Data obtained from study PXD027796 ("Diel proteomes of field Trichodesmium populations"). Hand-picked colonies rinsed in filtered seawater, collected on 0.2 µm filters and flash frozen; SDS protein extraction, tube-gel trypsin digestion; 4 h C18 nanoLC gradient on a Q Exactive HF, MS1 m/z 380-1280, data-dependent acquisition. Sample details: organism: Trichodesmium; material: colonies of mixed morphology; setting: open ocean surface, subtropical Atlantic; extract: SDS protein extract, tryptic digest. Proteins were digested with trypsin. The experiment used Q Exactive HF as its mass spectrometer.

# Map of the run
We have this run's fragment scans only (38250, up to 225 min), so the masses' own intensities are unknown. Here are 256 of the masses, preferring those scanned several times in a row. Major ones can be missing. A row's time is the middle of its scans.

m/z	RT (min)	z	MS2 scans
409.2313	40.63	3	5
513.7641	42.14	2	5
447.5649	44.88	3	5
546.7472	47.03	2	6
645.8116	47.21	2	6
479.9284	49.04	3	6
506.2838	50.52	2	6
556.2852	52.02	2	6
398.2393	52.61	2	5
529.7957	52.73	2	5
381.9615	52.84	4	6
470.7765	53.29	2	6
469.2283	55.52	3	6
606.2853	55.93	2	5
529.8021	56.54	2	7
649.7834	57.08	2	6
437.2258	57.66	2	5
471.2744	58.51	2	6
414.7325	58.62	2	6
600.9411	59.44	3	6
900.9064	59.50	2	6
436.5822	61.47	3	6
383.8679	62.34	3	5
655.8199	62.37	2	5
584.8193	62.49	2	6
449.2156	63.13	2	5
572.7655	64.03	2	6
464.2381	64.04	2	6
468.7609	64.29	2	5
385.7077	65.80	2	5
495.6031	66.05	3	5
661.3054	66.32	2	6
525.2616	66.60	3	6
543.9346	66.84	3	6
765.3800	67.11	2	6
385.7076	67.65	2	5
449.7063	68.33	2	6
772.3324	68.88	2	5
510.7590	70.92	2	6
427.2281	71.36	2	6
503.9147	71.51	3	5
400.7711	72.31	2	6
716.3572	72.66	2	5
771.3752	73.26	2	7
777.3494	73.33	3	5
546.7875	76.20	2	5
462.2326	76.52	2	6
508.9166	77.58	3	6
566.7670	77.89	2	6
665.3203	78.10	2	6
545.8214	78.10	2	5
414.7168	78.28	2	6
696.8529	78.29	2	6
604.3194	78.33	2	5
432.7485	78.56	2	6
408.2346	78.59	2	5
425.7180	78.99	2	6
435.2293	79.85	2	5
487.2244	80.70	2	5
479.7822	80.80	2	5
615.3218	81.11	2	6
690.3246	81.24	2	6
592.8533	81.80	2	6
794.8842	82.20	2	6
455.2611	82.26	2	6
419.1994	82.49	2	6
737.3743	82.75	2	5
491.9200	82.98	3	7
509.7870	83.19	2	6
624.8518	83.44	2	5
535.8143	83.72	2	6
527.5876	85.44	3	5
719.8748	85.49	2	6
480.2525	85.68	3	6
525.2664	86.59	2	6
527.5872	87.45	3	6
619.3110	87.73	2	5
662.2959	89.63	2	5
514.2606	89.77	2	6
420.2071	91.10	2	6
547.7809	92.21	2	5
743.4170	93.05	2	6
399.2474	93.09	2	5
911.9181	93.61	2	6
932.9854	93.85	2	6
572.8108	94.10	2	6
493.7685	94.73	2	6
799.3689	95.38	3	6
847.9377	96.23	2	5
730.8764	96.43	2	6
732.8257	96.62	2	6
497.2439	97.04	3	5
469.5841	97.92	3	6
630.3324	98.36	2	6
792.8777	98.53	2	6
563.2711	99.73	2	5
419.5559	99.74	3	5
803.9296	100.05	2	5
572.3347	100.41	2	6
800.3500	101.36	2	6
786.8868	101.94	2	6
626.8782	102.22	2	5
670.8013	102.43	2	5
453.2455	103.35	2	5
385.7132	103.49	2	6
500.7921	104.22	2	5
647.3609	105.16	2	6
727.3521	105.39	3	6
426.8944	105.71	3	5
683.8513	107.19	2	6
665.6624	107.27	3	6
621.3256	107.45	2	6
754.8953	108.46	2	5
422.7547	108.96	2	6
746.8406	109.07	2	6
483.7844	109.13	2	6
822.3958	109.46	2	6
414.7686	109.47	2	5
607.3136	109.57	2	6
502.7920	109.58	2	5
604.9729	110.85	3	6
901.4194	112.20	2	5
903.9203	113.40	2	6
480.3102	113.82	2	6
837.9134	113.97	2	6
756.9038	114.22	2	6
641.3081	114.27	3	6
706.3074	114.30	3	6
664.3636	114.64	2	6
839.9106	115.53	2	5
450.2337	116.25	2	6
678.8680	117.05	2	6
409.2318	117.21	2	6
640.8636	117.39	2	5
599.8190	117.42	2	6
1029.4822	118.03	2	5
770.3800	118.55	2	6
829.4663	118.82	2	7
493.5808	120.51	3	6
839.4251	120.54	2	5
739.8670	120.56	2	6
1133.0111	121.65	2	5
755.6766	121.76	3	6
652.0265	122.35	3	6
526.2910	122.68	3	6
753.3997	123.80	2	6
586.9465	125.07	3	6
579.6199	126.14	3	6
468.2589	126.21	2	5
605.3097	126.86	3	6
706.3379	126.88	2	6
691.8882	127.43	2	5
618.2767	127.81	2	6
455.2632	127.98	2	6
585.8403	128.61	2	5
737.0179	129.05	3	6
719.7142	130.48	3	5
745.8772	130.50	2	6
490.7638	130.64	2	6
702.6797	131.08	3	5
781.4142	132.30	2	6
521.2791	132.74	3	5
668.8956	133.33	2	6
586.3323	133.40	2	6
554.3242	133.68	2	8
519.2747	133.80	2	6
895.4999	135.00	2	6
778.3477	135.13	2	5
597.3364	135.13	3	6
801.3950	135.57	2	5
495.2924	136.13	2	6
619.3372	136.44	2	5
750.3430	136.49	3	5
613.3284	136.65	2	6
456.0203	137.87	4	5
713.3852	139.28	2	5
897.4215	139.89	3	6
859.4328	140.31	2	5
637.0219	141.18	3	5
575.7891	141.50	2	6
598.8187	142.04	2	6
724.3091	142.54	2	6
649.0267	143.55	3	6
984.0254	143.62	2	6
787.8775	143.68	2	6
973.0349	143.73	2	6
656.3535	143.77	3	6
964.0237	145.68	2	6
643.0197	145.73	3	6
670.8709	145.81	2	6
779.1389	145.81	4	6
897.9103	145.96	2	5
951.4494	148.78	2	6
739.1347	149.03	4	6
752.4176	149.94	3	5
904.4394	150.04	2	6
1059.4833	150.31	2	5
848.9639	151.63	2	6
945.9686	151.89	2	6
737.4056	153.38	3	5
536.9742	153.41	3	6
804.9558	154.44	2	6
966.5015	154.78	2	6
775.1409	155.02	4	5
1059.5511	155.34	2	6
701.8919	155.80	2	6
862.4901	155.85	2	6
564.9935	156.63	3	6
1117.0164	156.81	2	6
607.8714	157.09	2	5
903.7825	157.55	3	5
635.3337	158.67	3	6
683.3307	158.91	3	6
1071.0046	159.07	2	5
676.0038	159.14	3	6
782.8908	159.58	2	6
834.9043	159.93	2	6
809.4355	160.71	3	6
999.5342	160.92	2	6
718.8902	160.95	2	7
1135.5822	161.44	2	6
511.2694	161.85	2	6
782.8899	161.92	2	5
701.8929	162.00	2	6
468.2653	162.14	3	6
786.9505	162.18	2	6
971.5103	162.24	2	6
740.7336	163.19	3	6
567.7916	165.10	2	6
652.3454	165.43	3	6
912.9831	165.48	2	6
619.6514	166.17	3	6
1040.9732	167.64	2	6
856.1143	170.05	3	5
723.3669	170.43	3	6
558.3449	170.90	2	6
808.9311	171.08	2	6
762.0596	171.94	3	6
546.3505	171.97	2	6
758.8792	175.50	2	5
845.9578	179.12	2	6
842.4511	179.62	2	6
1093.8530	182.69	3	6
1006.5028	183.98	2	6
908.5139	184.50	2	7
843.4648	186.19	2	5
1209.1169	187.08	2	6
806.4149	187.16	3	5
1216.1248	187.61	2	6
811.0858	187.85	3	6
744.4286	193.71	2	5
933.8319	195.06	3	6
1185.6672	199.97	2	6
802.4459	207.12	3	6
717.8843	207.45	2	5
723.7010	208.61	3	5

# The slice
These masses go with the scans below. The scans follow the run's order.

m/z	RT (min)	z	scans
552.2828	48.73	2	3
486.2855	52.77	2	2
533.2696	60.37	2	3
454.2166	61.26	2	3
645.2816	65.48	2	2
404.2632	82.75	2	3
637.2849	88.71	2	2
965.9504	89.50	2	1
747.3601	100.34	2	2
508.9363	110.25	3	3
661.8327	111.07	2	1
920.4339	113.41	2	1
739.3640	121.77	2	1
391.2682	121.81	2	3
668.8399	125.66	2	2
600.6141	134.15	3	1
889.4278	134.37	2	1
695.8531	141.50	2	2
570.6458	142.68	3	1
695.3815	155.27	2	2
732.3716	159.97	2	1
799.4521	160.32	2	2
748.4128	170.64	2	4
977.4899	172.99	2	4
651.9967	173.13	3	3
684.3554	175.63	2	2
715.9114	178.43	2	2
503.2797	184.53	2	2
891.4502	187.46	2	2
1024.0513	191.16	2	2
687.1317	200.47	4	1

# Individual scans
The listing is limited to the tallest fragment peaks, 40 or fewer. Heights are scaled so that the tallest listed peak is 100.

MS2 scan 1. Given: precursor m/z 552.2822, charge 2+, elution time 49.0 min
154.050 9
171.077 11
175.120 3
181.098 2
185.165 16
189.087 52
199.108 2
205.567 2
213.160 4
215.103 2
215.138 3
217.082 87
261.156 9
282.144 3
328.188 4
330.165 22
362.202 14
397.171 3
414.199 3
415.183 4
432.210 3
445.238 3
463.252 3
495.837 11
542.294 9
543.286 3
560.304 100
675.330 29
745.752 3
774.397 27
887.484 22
Rank 1: SEIVDPTTNK
Reliability: 99%
Peaks accounted for:
154.050 9 unknown
171.077 11 unknown
175.120 3 unknown
181.098 2 internal PT-H2O
185.165 16 internal IV-CO
189.087 52 a2
199.108 2 internal PT
205.567 2 unknown
213.160 4 internal IV
215.103 2 internal VD
215.138 3 unknown
217.082 87 b2
261.156 9 y2
282.144 3 unknown
328.188 4 internal IVD
330.165 22 b3
362.202 14 y3
397.171 3 unknown
414.199 3 internal PTTN
415.183 4 internal DPTT
432.210 3 unknown
445.238 3 y4-H2O
463.252 3 y4
495.837 11 unknown
542.294 9 y5-H2O
543.286 3 unknown
560.304 100 y5
675.330 29 y6
745.752 3 unknown
774.397 27 y7
887.484 22 y8

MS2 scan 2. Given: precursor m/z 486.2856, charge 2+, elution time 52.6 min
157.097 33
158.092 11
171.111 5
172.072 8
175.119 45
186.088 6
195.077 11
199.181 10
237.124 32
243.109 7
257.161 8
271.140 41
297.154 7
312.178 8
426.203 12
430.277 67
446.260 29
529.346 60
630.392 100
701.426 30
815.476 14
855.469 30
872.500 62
Rank 1: VGNATVGVVR
Reliability: 99%
Peaks accounted for:
157.097 33 b2
158.092 11 y1-NH3
171.111 5 unknown
172.072 8 internal GN
175.119 45 y1
186.088 6 internal NA
195.077 11 unknown
199.181 10 unknown
237.124 32 unknown
243.109 7 internal GNA
257.161 8 y2-NH3
271.140 41 b3
297.154 7 unknown
312.178 8 unknown
426.203 12 unknown
430.277 67 y4
446.260 29 unknown
529.346 60 y5
630.392 100 y6
701.426 30 y7
815.476 14 y8
855.469 30 y9-NH3
872.500 62 y9

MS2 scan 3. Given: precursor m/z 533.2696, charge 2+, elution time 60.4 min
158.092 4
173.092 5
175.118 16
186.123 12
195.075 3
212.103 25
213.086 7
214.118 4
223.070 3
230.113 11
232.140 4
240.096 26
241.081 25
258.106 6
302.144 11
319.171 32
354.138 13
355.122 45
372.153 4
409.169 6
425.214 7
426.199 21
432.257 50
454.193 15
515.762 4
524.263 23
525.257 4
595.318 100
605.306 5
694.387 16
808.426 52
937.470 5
Rank 1: QENVYLSGR
Reliability: 99%
Peaks accounted for:
158.092 4 y1-NH3
173.092 5 unknown
175.118 16 y1
186.123 12 internal NV-CO
195.075 3 unknown
212.103 25 unknown
213.086 7 unknown
214.118 4 internal NV
223.070 3 unknown
230.113 11 a2
232.140 4 y2
240.096 26 b2-H2O
241.081 25 b2-NH3
258.106 6 b2
302.144 11 y3-NH3
319.171 32 y3
354.138 13 b3-H2O
355.122 45 b3-NH3
372.153 4 b3
409.169 6 unknown
425.214 7 unknown
426.199 21 unknown
432.257 50 y4
454.193 15 b4-NH3
515.762 4 unknown
524.263 23 p-H2O^2
525.257 4 unknown
595.318 100 y5
605.306 5 unknown
694.387 16 y6
808.426 52 y7
937.470 5 y8

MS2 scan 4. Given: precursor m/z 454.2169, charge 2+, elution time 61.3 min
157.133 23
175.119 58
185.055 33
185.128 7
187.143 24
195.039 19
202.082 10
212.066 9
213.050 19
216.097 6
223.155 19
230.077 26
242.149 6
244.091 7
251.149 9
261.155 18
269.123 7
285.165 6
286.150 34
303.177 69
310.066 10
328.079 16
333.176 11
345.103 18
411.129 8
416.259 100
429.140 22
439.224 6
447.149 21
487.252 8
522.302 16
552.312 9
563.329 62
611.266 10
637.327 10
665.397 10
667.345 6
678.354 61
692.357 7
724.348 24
Rank 1: DNDFIQR
Reliability: 99%
Peaks accounted for:
157.133 23 unknown
175.119 58 y1
185.055 33 unknown
185.128 7 unknown
187.143 24 unknown
195.039 19 unknown
202.082 10 a2
212.066 9 b2-H2O
213.050 19 b2-NH3
216.097 6 unknown
223.155 19 unknown
230.077 26 b2
242.149 6 internal IQ
244.091 7 unknown
251.149 9 unknown
261.155 18 unknown
269.123 7 unknown
285.165 6 y2-H2O
286.150 34 y2-NH3
303.177 69 y2
310.066 10 unknown
328.079 16 b3-NH3
333.176 11 unknown
345.103 18 b3
411.129 8 unknown
416.259 100 y3
429.140 22 unknown
439.224 6 unknown
447.149 21 unknown
487.252 8 unknown
522.302 16 unknown
552.312 9 unknown
563.329 62 y4
611.266 10 unknown
637.327 10 unknown
665.397 10 unknown
667.345 6 unknown
678.354 61 y5
692.357 7 unknown
724.348 24 unknown

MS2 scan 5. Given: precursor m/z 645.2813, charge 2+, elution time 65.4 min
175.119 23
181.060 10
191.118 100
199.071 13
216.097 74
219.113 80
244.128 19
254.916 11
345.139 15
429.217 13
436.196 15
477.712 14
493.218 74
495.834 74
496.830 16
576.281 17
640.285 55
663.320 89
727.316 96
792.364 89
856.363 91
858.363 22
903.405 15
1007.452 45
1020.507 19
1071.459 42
Rank 1: FASQESFGM[+15.9949]NR
Reliability: 99%
Peaks accounted for:
175.119 23 y1
181.060 10 unknown
191.118 100 a2
199.071 13 unknown
216.097 74 internal SQ
219.113 80 b2
244.128 19 unknown
254.916 11 unknown
345.139 15 internal SQE
429.217 13 y4-CH4SO
436.196 15 y3
477.712 14 unknown
493.218 74 y4
495.834 74 unknown
496.830 16 unknown
576.281 17 unknown
640.285 55 y5
663.320 89 y6-CH4SO
727.316 96 y6
792.364 89 y7-CH4SO
856.363 91 y7
858.363 22 unknown
903.405 15 unknown
1007.452 45 y9-CH4SO
1020.507 19 unknown
1071.459 42 y9

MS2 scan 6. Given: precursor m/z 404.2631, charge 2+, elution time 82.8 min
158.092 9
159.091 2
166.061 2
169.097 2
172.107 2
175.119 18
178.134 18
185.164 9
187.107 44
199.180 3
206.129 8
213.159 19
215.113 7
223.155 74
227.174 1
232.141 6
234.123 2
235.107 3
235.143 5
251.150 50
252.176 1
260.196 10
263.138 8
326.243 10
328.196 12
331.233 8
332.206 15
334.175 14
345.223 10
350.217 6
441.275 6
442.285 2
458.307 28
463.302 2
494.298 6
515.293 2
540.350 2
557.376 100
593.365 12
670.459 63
Rank 1: HLVLLGR
Reliability: 99%
Peaks accounted for:
158.092 9 y1-NH3
159.091 2 unknown
166.061 2 unknown
169.097 2 unknown
172.107 2 unknown
175.119 18 y1
178.134 18 unknown
185.164 9 internal LV-CO
187.107 44 unknown
199.180 3 internal LL-CO
206.129 8 unknown
213.159 19 internal LV
215.113 7 y2-NH3
223.155 74 a2
227.174 1 internal LL
232.141 6 y2
234.123 2 unknown
235.107 3 unknown
235.143 5 unknown
251.150 50 b2
252.176 1 unknown
260.196 10 unknown
263.138 8 unknown
326.243 10 internal LVL
328.196 12 y3-NH3
331.233 8 unknown
332.206 15 b3-H2O
334.175 14 unknown
345.223 10 y3
350.217 6 b3
441.275 6 unknown
442.285 2 unknown
458.307 28 y4
463.302 2 b4
494.298 6 unknown
515.293 2 unknown
540.350 2 y5-NH3
557.376 100 y5
593.365 12 unknown
670.459 63 y6

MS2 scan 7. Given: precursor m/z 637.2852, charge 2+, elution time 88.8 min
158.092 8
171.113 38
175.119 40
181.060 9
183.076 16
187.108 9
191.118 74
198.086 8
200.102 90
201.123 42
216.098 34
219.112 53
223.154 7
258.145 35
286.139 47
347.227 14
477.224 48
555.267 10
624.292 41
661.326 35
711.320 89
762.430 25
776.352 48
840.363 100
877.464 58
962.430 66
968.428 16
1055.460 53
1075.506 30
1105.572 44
Compared with scan 5, the neutral mass is about 15.99 Da lighter. Shared peaks include that scan's b2 and y1. Moved by the same mass: that scan's y4 to 477.22, y5 to 624.29, y6 to 711.32, y7 to 840.36, y9 to 1055.46.
Rank 1: FASQESFGMNR
Reliability: 99%
Peaks accounted for:
158.092 8 y1-NH3
171.113 38 unknown
175.119 40 y1
181.060 9 unknown
183.076 16 unknown
187.108 9 unknown
191.118 74 a2
198.086 8 internal SQ-H2O
200.102 90 unknown
201.123 42 unknown
216.098 34 internal SQ
219.112 53 b2
223.154 7 unknown
258.145 35 unknown
286.139 47 unknown
347.227 14 unknown
477.224 48 y4
555.267 10 unknown
624.292 41 y5
661.326 35 unknown
711.320 89 y6
762.430 25 unknown
776.352 48 unknown
840.363 100 y7
877.464 58 unknown
962.430 66 unknown
968.428 16 y8
1055.460 53 y9
1075.506 30 unknown
1105.572 44 unknown

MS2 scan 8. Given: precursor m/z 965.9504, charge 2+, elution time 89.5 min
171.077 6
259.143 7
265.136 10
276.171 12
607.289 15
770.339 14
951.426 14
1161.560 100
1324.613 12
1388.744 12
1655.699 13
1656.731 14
Rank 1: FKEDSYPISAADETTQ[+0.9840]K
Reliability: 80%
Other possibilities: another sequence or form (20%)
Peaks accounted for:
171.077 6 unknown
259.143 7 b2-NH3
265.136 10 unknown
276.171 12 b2
607.289 15 y5
770.339 14 b6
951.426 14 y9
1161.560 100 y11
1324.613 12 b12
1388.744 12 unknown
1655.699 13 y15
1656.731 14 unknown

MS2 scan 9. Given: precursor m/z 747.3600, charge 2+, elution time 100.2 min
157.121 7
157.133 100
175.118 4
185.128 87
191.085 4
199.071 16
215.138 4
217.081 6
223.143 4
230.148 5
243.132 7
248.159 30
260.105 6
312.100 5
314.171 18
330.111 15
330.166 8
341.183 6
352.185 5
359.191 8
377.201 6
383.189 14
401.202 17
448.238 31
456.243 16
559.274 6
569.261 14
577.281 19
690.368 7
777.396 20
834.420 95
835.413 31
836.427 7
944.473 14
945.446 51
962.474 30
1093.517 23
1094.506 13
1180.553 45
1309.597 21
Rank 1: unassigned

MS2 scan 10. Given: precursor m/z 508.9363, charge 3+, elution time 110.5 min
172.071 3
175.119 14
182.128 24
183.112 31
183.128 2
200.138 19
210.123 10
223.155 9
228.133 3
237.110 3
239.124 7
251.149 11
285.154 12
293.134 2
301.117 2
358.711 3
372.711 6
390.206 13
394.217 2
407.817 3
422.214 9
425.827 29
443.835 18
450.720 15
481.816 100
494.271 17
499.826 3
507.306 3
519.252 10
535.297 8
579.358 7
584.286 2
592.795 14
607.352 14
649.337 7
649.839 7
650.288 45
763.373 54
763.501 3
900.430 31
Rank 1: unknown

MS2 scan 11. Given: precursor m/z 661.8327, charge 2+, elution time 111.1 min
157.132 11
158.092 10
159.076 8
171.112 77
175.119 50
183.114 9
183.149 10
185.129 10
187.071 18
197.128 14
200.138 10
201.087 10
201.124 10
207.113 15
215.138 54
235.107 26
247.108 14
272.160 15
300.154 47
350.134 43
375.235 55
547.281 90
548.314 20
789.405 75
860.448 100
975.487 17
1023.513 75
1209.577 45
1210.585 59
Rank 1: IGEYAELGDVTR
Reliability: 99%
Peaks accounted for:
157.132 11 unknown
158.092 10 y1-NH3
159.076 8 internal GE-CO
171.112 77 b2
175.119 50 y1
183.114 9 internal VT-H2O
183.149 10 unknown
185.129 10 unknown
187.071 18 internal GE
197.128 14 unknown
200.138 10 unknown
201.087 10 internal AE
201.124 10 internal VT
207.113 15 internal YA-CO
215.138 54 unknown
235.107 26 internal YA
247.108 14 unknown
272.160 15 a3
300.154 47 b3
350.134 43 internal GEY
375.235 55 y3
547.281 90 y5
548.314 20 unknown
789.405 75 y7
860.448 100 y8
975.487 17 unknown
1023.513 75 y9
1209.577 45 y11
1210.585 59 y11 M+1

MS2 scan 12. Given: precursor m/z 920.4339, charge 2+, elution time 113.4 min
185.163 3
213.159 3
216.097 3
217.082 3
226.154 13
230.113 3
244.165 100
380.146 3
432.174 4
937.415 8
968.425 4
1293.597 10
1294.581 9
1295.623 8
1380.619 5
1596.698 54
Rank 1: TDSQLDLVAVNDTSDPK + a sodium ion in place of a proton (+21.982 Da) (site open)
Reliability: 40%
Other possibilities: another sequence or form (60%)
Peaks accounted for:
185.163 3 internal LV-CO
213.159 3 internal LV
216.097 3 internal SQ
217.082 3 b2
226.154 13 y2-H2O
230.113 3 unknown
244.165 100 y2
380.146 3 unknown
432.174 4 b4
937.415 8 unknown
968.425 4 y9
1293.597 10 b12
1294.581 9 unknown
1295.623 8 y12
1380.619 5 unknown
1596.698 54 b15

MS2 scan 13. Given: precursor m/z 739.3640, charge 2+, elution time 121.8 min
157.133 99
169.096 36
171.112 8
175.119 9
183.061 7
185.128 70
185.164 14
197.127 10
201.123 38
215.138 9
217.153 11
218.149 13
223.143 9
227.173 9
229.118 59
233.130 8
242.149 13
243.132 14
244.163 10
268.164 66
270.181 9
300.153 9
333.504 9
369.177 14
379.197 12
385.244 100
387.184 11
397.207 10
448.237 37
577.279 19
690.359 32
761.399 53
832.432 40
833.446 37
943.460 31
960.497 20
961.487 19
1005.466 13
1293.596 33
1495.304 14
Rank 1: ALDSMQASLEAE[+14.0157]AK
Reliability: 40%
Other possibilities: ALDSMQASLE[+14.0157]AEAK (35%); AIDSMQASLE[+14.0157]AEAK (15%); another sequence or form (10%)
Peaks accounted for under the best match:
157.133 99 a2
169.096 36 unknown
171.112 8 unknown
175.119 9 unknown
183.061 7 unknown
185.128 70 b2
185.164 14 unknown
197.127 10 unknown
201.123 38 y2-NH3
215.138 9 internal LE-CO
217.153 11 unknown
218.149 13 y2
223.143 9 unknown
227.173 9 unknown
229.118 59 internal LD
233.130 8 unknown
242.149 13 unknown
243.132 14 internal LE
244.163 10 unknown
268.164 66 unknown
270.181 9 unknown
300.153 9 b3
333.504 9 unknown
369.177 14 b4-H2O
379.197 12 unknown
385.244 100 unknown
387.184 11 b4
397.207 10 unknown
448.237 37 unknown
577.279 19 unknown
690.359 32 unknown
761.399 53 y7
832.432 40 y8
833.446 37 unknown
943.460 31 y9-NH3
960.497 20 y9
961.487 19 unknown
1005.466 13 unknown
1293.596 33 y12
1495.304 14 unknown

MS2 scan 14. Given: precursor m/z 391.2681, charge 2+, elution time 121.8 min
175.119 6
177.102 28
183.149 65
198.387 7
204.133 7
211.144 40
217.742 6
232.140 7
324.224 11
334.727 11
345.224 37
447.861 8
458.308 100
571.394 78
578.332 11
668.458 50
Rank 1: IPLLIGR
Reliability: 90%
Peaks accounted for:
175.119 6 y1
177.102 28 unknown
183.149 65 a2
198.387 7 unknown
204.133 7 unknown
211.144 40 b2
217.742 6 unknown
232.140 7 y2
324.224 11 b3
334.727 11 y6^2
345.224 37 y3
447.861 8 unknown
458.308 100 y4
571.394 78 y5
578.332 11 unknown
668.458 50 unknown

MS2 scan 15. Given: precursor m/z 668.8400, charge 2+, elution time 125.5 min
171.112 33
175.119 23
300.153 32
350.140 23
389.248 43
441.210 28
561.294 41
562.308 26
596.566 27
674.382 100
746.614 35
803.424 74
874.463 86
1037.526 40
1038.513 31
Relative to scan 11, the neutral mass is about 14.01 Da heavier. Recurring here: scan 11's b2, b3 and y1. Shifted by that mass: that scan's y5 to 561.29, y7 to 803.42, y8 to 874.46, y9 to 1037.53.
Rank 1: IGEYAELGD[+14.0157]VTR
Reliability: 85%
Other possibilities: another sequence or form (15%)
Peaks accounted for:
171.112 33 b2
175.119 23 y1
300.153 32 b3
350.140 23 unknown
389.248 43 unknown
441.210 28 unknown
561.294 41 y5
562.308 26 unknown
596.566 27 unknown
674.382 100 y6
746.614 35 unknown
803.424 74 y7
874.463 86 y8
1037.526 40 y9
1038.513 31 unknown

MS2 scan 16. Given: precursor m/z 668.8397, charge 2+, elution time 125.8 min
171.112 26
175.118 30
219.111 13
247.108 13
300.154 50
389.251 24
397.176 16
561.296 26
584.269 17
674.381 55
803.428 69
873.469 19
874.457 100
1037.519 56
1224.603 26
The same neutral mass and time as scan 15, whose b2, b3, y5, y6, y7, y8 and y9 are here too. So it is probably the same peptide, although on its own this scan gives no match.
Rank 1: no peptide assigned

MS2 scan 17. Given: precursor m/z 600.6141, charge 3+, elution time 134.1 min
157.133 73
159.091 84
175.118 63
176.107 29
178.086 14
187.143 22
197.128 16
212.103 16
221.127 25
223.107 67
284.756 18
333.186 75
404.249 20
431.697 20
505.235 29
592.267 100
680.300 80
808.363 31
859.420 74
Rank 1: AIQQPALDYWSGDSAR, carrying a sodium ion in place of a proton (+21.982 Da) at an undetermined site
Reliability: 40%
Other possibilities: another sequence or form (60%)
Peaks accounted for:
157.133 73 a2
159.091 84 imm W
175.118 63 y1
176.107 29 unknown
178.086 14 unknown
187.143 22 unknown
197.128 16 unknown
212.103 16 unknown
221.127 25 unknown
223.107 67 unknown
284.756 18 unknown
333.186 75 y3
404.249 20 unknown
431.697 20 unknown
505.235 29 y5
592.267 100 y6
680.300 80 y12^2
808.363 31 y14^2
859.420 74 b8

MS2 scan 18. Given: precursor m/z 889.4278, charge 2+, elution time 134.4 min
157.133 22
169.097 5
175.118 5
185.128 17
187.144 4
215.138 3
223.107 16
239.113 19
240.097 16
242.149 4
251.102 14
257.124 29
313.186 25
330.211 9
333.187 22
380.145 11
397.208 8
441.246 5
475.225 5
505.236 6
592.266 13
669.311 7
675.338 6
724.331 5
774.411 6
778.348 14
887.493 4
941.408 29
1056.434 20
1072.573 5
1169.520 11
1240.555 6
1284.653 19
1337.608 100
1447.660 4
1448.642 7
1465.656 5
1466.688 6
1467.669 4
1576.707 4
Rank 1: AIQQPALDYWSGDSAR
Reliability: 99%
Peaks accounted for:
157.133 22 a2
169.097 5 internal PA
175.118 5 y1
185.128 17 b2
187.144 4 unknown
215.138 3 unknown
223.107 16 unknown
239.113 19 unknown
240.097 16 unknown
242.149 4 internal IQ
251.102 14 unknown
257.124 29 internal QQ
313.186 25 b3
330.211 9 unknown
333.187 22 y3
380.145 11 unknown
397.208 8 internal PALD
441.246 5 b4
475.225 5 unknown
505.236 6 y5
592.266 13 y6
669.311 7 y12^2
675.338 6 unknown
724.331 5 y13-H2O^2
774.411 6 unknown
778.348 14 y7
887.493 4 unknown
941.408 29 y8
1056.434 20 y9
1072.573 5 unknown
1169.520 11 y10
1240.555 6 y11
1284.653 19 unknown
1337.608 100 y12
1447.660 4 y13-H2O
1448.642 7 y13-NH3
1465.656 5 y13
1466.688 6 unknown
1467.669 4 unknown
1576.707 4 y14-NH3

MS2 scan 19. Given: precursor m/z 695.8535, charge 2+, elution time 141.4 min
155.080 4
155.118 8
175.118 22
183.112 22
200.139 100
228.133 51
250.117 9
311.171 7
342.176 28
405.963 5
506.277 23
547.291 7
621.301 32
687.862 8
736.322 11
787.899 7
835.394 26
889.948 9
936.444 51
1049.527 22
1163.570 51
Rank 1: NINLTVDDSLMR
Reliability: 99%
Peaks accounted for:
155.080 4 unknown
155.118 8 unknown
175.118 22 y1
183.112 22 unknown
200.139 100 a2
228.133 51 b2
250.117 9 unknown
311.171 7 unknown
342.176 28 b3
405.963 5 unknown
506.277 23 y4
547.291 7 unknown
621.301 32 y5
687.862 8 unknown
736.322 11 y6
787.899 7 unknown
835.394 26 y7
889.948 9 unknown
936.444 51 y8
1049.527 22 y9
1163.570 51 y10

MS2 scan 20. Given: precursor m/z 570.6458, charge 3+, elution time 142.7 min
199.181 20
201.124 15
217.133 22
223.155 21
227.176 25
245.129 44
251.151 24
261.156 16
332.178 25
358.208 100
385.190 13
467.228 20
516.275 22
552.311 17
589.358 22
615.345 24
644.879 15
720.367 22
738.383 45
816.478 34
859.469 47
Rank 1: HISEITGLPFVSAPNK
Reliability: 99%
Peaks accounted for:
199.181 20 unknown
201.124 15 internal IS
217.133 22 internal PF-CO
223.155 21 a2
227.176 25 unknown
245.129 44 internal PF
251.151 24 b2
261.156 16 y2
332.178 25 b6-H2O^2
358.208 100 y3
385.190 13 unknown
467.228 20 b4
516.275 22 y5
552.311 17 unknown
589.358 22 unknown
615.345 24 y6
644.879 15 unknown
720.367 22 b7-H2O
738.383 45 b7
816.478 34 unknown
859.469 47 y8

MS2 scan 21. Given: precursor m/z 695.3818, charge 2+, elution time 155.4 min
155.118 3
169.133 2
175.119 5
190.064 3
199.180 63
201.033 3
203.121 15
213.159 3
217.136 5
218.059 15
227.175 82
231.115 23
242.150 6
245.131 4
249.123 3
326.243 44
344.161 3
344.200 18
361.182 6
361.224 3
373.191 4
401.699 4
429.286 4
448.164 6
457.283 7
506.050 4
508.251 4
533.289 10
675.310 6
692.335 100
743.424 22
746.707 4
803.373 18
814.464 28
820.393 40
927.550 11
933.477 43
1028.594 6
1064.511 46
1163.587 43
Rank 1: LIVMIQPSFGER
Reliability: 99%
Peaks accounted for:
155.118 3 unknown
169.133 2 unknown
175.119 5 y1
190.064 3 unknown
199.180 63 a2
201.033 3 unknown
203.121 15 internal VM-CO
213.159 3 internal IV
217.136 5 internal MI-CO
218.059 15 unknown
227.175 82 b2
231.115 23 internal VM
242.150 6 internal IQ
245.131 4 internal MI
249.123 3 unknown
326.243 44 b3
344.161 3 unknown
344.200 18 internal IVM
361.182 6 y3
361.224 3 unknown
373.191 4 internal MIQ
401.699 4 y7-H2O^2
429.286 4 a4
448.164 6 unknown
457.283 7 b4
506.050 4 unknown
508.251 4 y4
533.289 10 unknown
675.310 6 y6-NH3
692.335 100 y6
743.424 22 unknown
746.707 4 unknown
803.373 18 y7-NH3
814.464 28 unknown
820.393 40 y7
927.550 11 unknown
933.477 43 y8
1028.594 6 unknown
1064.511 46 y9
1163.587 43 y10

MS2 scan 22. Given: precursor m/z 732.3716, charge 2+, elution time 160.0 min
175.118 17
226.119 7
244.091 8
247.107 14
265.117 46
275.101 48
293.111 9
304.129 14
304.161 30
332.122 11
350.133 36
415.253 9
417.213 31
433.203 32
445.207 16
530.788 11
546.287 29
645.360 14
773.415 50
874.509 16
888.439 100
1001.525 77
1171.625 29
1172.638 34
Rank 1: EYGLIDQVIEER
Reliability: 99%
Peaks accounted for:
175.118 17 y1
226.119 7 unknown
244.091 8 internal DQ
247.107 14 unknown
265.117 46 a2
275.101 48 b2-H2O
293.111 9 b2
304.129 14 unknown
304.161 30 y2
332.122 11 b3-H2O
350.133 36 b3
415.253 9 unknown
417.213 31 unknown
433.203 32 y3
445.207 16 b4-H2O
530.788 11 unknown
546.287 29 y4
645.360 14 y5
773.415 50 y6
874.509 16 unknown
888.439 100 y7
1001.525 77 y8
1171.625 29 y10
1172.638 34 y10 M+1

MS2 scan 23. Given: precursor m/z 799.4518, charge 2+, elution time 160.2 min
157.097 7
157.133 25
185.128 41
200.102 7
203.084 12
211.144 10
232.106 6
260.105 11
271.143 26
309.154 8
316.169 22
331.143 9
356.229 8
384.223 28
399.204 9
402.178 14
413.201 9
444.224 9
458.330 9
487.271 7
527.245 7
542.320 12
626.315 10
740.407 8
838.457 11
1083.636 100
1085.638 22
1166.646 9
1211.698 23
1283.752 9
Rank 1: ALMAGAPSVENVLVVK
Reliability: 90%
Peaks accounted for:
157.097 7 unknown
157.133 25 a2
185.128 41 b2
200.102 7 internal AGA
203.084 12 internal MA
211.144 10 unknown
232.106 6 unknown
260.105 11 internal MAG
271.143 26 unknown
309.154 8 unknown
316.169 22 b3
331.143 9 internal MAGA
356.229 8 unknown
384.223 28 unknown
399.204 9 unknown
402.178 14 unknown
413.201 9 internal PSVE
444.224 9 b5
458.330 9 y4
487.271 7 unknown
527.245 7 internal PSVEN
542.320 12 y10^2
626.315 10 internal PSVENV
740.407 8 unknown
838.457 11 unknown
1083.636 100 y10
1085.638 22 unknown
1166.646 9 unknown
1211.698 23 y12
1283.752 9 unknown

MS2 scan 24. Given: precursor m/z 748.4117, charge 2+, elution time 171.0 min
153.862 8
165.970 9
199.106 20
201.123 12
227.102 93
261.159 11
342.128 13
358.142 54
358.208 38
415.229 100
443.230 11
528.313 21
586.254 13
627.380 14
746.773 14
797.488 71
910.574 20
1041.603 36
Rank 1: IDPEMIGLVIGPGGK
Reliability: 99%
Peaks accounted for:
153.862 8 unknown
165.970 9 unknown
199.106 20 internal PE-CO
201.123 12 a2
227.102 93 internal PE
261.159 11 y3
342.128 13 internal DPE
358.142 54 internal PEM
358.208 38 y4
415.229 100 y5
443.230 11 unknown
528.313 21 y6
586.254 13 b5
627.380 14 y7
746.773 14 unknown
797.488 71 y9
910.574 20 y10
1041.603 36 y11

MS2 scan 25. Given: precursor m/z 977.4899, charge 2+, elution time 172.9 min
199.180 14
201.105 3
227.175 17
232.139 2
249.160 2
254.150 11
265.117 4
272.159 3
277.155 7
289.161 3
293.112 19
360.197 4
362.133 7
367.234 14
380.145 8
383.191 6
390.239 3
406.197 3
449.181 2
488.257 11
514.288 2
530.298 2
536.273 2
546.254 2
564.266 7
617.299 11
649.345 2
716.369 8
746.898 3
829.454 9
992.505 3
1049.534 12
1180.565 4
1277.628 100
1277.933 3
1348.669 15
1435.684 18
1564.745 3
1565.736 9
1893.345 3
Rank 1: LLYESAPMGYLVEQAGGR
Reliability: 99%
Peaks accounted for:
199.180 14 a2
201.105 3 unknown
227.175 17 b2
232.139 2 y2
249.160 2 internal LY-CO
254.150 11 unknown
265.117 4 internal YE-CO
272.159 3 unknown
277.155 7 internal LY
289.161 3 y3
293.112 19 internal YE
360.197 4 y4
362.133 7 internal YES-H2O
367.234 14 unknown
380.145 8 internal YES
383.191 6 unknown
390.239 3 b3
406.197 3 internal LYE
449.181 2 unknown
488.257 11 y5
514.288 2 unknown
530.298 2 unknown
536.273 2 unknown
546.254 2 unknown
564.266 7 unknown
617.299 11 y6
649.345 2 unknown
716.369 8 y7
746.898 3 unknown
829.454 9 y8
992.505 3 y9
1049.534 12 y10
1180.565 4 y11
1277.628 100 y12
1277.933 3 unknown
1348.669 15 y13
1435.684 18 y14
1564.745 3 y15
1565.736 9 unknown
1893.345 3 unknown

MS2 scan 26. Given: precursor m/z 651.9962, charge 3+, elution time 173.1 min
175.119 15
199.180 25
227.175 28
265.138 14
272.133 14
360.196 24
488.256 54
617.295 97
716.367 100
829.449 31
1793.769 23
The same neutral mass as scan 25, at another charge and at about the same time. The peaks in common include scan 25's b2, y4, y5, y6, y7 and y8.
Rank 1: LLYESAPMGYLVEQAGGR
Reliability: 90%
Peaks accounted for:
175.119 15 y1
199.180 25 a2
227.175 28 b2
265.138 14 unknown
272.133 14 y3-NH3
360.196 24 y4
488.256 54 y5
617.295 97 y6
716.367 100 y7
829.449 31 y8
1793.769 23 unknown

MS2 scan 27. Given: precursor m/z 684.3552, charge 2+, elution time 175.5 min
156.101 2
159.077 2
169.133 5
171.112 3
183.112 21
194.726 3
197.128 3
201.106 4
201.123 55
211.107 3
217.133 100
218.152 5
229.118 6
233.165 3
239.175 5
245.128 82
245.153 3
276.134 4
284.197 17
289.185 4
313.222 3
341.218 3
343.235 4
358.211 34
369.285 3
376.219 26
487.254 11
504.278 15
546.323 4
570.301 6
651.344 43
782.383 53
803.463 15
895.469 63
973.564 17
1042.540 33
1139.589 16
Rank 1: EVPFLMFQSAAK
Reliability: 99%
Peaks accounted for:
156.101 2 unknown
159.077 2 internal SA
169.133 5 internal VP-CO
171.112 3 unknown
183.112 21 unknown
194.726 3 unknown
197.128 3 internal VP
201.106 4 unknown
201.123 55 a2
211.107 3 b2-H2O
217.133 100 internal PF-CO
218.152 5 y2
229.118 6 b2
233.165 3 unknown
239.175 5 unknown
245.128 82 internal PF
245.153 3 unknown
276.134 4 internal FQ
284.197 17 unknown
289.185 4 y3
313.222 3 unknown
341.218 3 unknown
343.235 4 unknown
358.211 34 y4-H2O
369.285 3 unknown
376.219 26 y4
487.254 11 y5-NH3
504.278 15 y5
546.323 4 unknown
570.301 6 y10^2
651.344 43 y6
782.383 53 y7
803.463 15 unknown
895.469 63 y8
973.564 17 unknown
1042.540 33 y9
1139.589 16 y10

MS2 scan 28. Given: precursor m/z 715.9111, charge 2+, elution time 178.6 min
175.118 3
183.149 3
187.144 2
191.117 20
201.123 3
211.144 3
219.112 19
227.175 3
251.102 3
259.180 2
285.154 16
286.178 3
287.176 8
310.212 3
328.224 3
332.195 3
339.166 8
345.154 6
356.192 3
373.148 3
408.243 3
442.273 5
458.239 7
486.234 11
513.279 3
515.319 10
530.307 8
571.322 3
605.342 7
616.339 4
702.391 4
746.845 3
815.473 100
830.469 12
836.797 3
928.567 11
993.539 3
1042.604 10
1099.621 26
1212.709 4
Rank 1: AFIGNLPIYRPGL
Reliability: 99%
Peaks accounted for:
175.118 3 unknown
183.149 3 internal LP-CO
187.144 2 unknown
191.117 20 a2
201.123 3 unknown
211.144 3 internal LP
219.112 19 b2
227.175 3 unknown
251.102 3 unknown
259.180 2 unknown
285.154 16 internal IGN
286.178 3 y3
287.176 8 unknown
310.212 3 unknown
328.224 3 unknown
332.195 3 b3
339.166 8 unknown
345.154 6 unknown
356.192 3 unknown
373.148 3 unknown
408.243 3 y7^2
442.273 5 y4
458.239 7 unknown
486.234 11 b5-NH3
513.279 3 unknown
515.319 10 unknown
530.307 8 internal PIYR
571.322 3 unknown
605.342 7 y5
616.339 4 b6
702.391 4 unknown
746.845 3 unknown
815.473 100 y7
830.469 12 unknown
836.797 3 unknown
928.567 11 y8
993.539 3 unknown
1042.604 10 y9
1099.621 26 y10
1212.709 4 y11

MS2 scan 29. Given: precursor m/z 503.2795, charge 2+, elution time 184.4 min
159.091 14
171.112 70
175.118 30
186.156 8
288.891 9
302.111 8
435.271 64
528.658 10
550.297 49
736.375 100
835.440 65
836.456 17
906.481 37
Rank 1: VAVWDFLR
Reliability: 99%
Peaks accounted for:
159.091 14 imm W
171.112 70 b2
175.118 30 y1
186.156 8 unknown
288.891 9 unknown
302.111 8 internal WD
435.271 64 y3
528.658 10 unknown
550.297 49 y4
736.375 100 y5
835.440 65 y6
836.456 17 unknown
906.481 37 y7

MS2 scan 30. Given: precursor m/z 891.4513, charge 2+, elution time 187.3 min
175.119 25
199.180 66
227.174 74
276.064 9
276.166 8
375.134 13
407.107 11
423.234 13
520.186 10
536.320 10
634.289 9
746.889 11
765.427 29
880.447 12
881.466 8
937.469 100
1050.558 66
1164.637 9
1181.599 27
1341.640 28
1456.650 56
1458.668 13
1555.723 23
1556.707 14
Rank 1: LLVDC[+57.0215]MLGDQTLFTR
Reliability: 99%
Peaks accounted for:
175.119 25 y1
199.180 66 a2
227.174 74 b2
276.064 9 internal DC[+57.0215]
276.166 8 y2
375.134 13 internal VDC[+57.0215]
407.107 11 internal DC[+57.0215]M
423.234 13 y3
520.186 10 internal DC[+57.0215]ML
536.320 10 y4
634.289 9 unknown
746.889 11 unknown
765.427 29 y6
880.447 12 y7
881.466 8 unknown
937.469 100 y8
1050.558 66 y9
1164.637 9 unknown
1181.599 27 y10
1341.640 28 y11
1456.650 56 y12
1458.668 13 unknown
1555.723 23 y13
1556.707 14 unknown

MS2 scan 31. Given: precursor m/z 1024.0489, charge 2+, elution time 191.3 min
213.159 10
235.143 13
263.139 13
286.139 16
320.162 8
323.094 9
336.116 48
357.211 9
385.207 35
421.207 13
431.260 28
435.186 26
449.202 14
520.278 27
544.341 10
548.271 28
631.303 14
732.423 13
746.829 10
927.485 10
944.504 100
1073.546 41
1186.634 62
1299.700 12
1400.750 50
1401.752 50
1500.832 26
Rank 1: VYGDLVTILEPDTSLGNLK
Reliability: 99%
Peaks accounted for:
213.159 10 internal LV
235.143 13 a2
263.139 13 b2
286.139 16 internal GDL
320.162 8 b3
323.094 9 unknown
336.116 48 internal YGD
357.211 9 y3-NH3
385.207 35 internal GDLV
421.207 13 unknown
431.260 28 y4
435.186 26 b4
449.202 14 internal YGDL
520.278 27 a5
544.341 10 y5
548.271 28 b5
631.303 14 unknown
732.423 13 y7
746.829 10 unknown
927.485 10 y9-NH3
944.504 100 y9
1073.546 41 y10
1186.634 62 y11
1299.700 12 y12
1400.750 50 y13
1401.752 50 y13 M+1
1500.832 26 unknown

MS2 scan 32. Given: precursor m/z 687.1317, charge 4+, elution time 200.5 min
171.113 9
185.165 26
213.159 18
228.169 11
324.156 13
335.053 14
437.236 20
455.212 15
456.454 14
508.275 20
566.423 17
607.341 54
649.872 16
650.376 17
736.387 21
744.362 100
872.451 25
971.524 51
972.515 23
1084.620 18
Rank 1: VLPPEIAVKEQENTIIVKPQEQSR
Reliability: 90%
Peaks accounted for:
171.113 9 internal AV
185.165 26 a2
213.159 18 b2
228.169 11 internal VK
324.156 13 y5^2
335.053 14 unknown
437.236 20 internal LPPE
455.212 15 unknown
456.454 14 unknown
508.275 20 internal PPEIA
566.423 17 unknown
607.341 54 internal PPEIAV
649.872 16 y11^2
650.376 17 y11^2 M+1
736.387 21 unknown
744.362 100 y6
872.451 25 y7
971.524 51 y8
972.515 23 unknown
1084.620 18 y9

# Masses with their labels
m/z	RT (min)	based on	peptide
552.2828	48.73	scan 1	SEIVDPTTNK
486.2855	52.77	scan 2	VGNATVGVVR
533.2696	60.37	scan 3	QENVYLSGR
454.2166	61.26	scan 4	DNDFIQR
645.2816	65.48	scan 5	FASQESFGM[+15.9949]NR
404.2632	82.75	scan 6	HLVLLGR
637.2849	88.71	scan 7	FASQESFGMNR
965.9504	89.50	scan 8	FKEDSYPISAADETTQ[+0.9840]K (uncertain)
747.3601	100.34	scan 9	unknown
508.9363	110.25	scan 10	unknown
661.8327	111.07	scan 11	IGEYAELGDVTR
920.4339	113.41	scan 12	TDSQLDLVAVNDTSDPK plus a sodium ion in place of a proton (+21.982 Da), site not determined (only a guess)
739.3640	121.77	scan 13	ALDSMQASLEAE[+14.0157]AK (site uncertain)
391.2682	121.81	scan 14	IPLLIGR
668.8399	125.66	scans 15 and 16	IGEYAELGD[+14.0157]VTR
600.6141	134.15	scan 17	AIQQPALDYWSGDSAR with a sodium ion in place of a proton (+21.982 Da); the site is not settled (only a guess)
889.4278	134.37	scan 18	AIQQPALDYWSGDSAR
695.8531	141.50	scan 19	NINLTVDDSLMR
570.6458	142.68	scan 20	HISEITGLPFVSAPNK
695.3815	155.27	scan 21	LIVMIQPSFGER
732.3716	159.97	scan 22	EYGLIDQVIEER
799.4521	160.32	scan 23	ALMAGAPSVENVLVVK
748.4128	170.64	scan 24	IDPEMIGLVIGPGGK
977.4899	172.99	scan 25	LLYESAPMGYLVEQAGGR
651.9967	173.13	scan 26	LLYESAPMGYLVEQAGGR
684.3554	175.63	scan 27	EVPFLMFQSAAK
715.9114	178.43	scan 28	AFIGNLPIYRPGL
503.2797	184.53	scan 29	VAVWDFLR
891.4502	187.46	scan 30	LLVDC[+57.0215]MLGDQTLFTR
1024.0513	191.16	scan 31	VYGDLVTILEPDTSLGNLK
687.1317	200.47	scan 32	VLPPEIAVKEQENTIIVKPQEQSR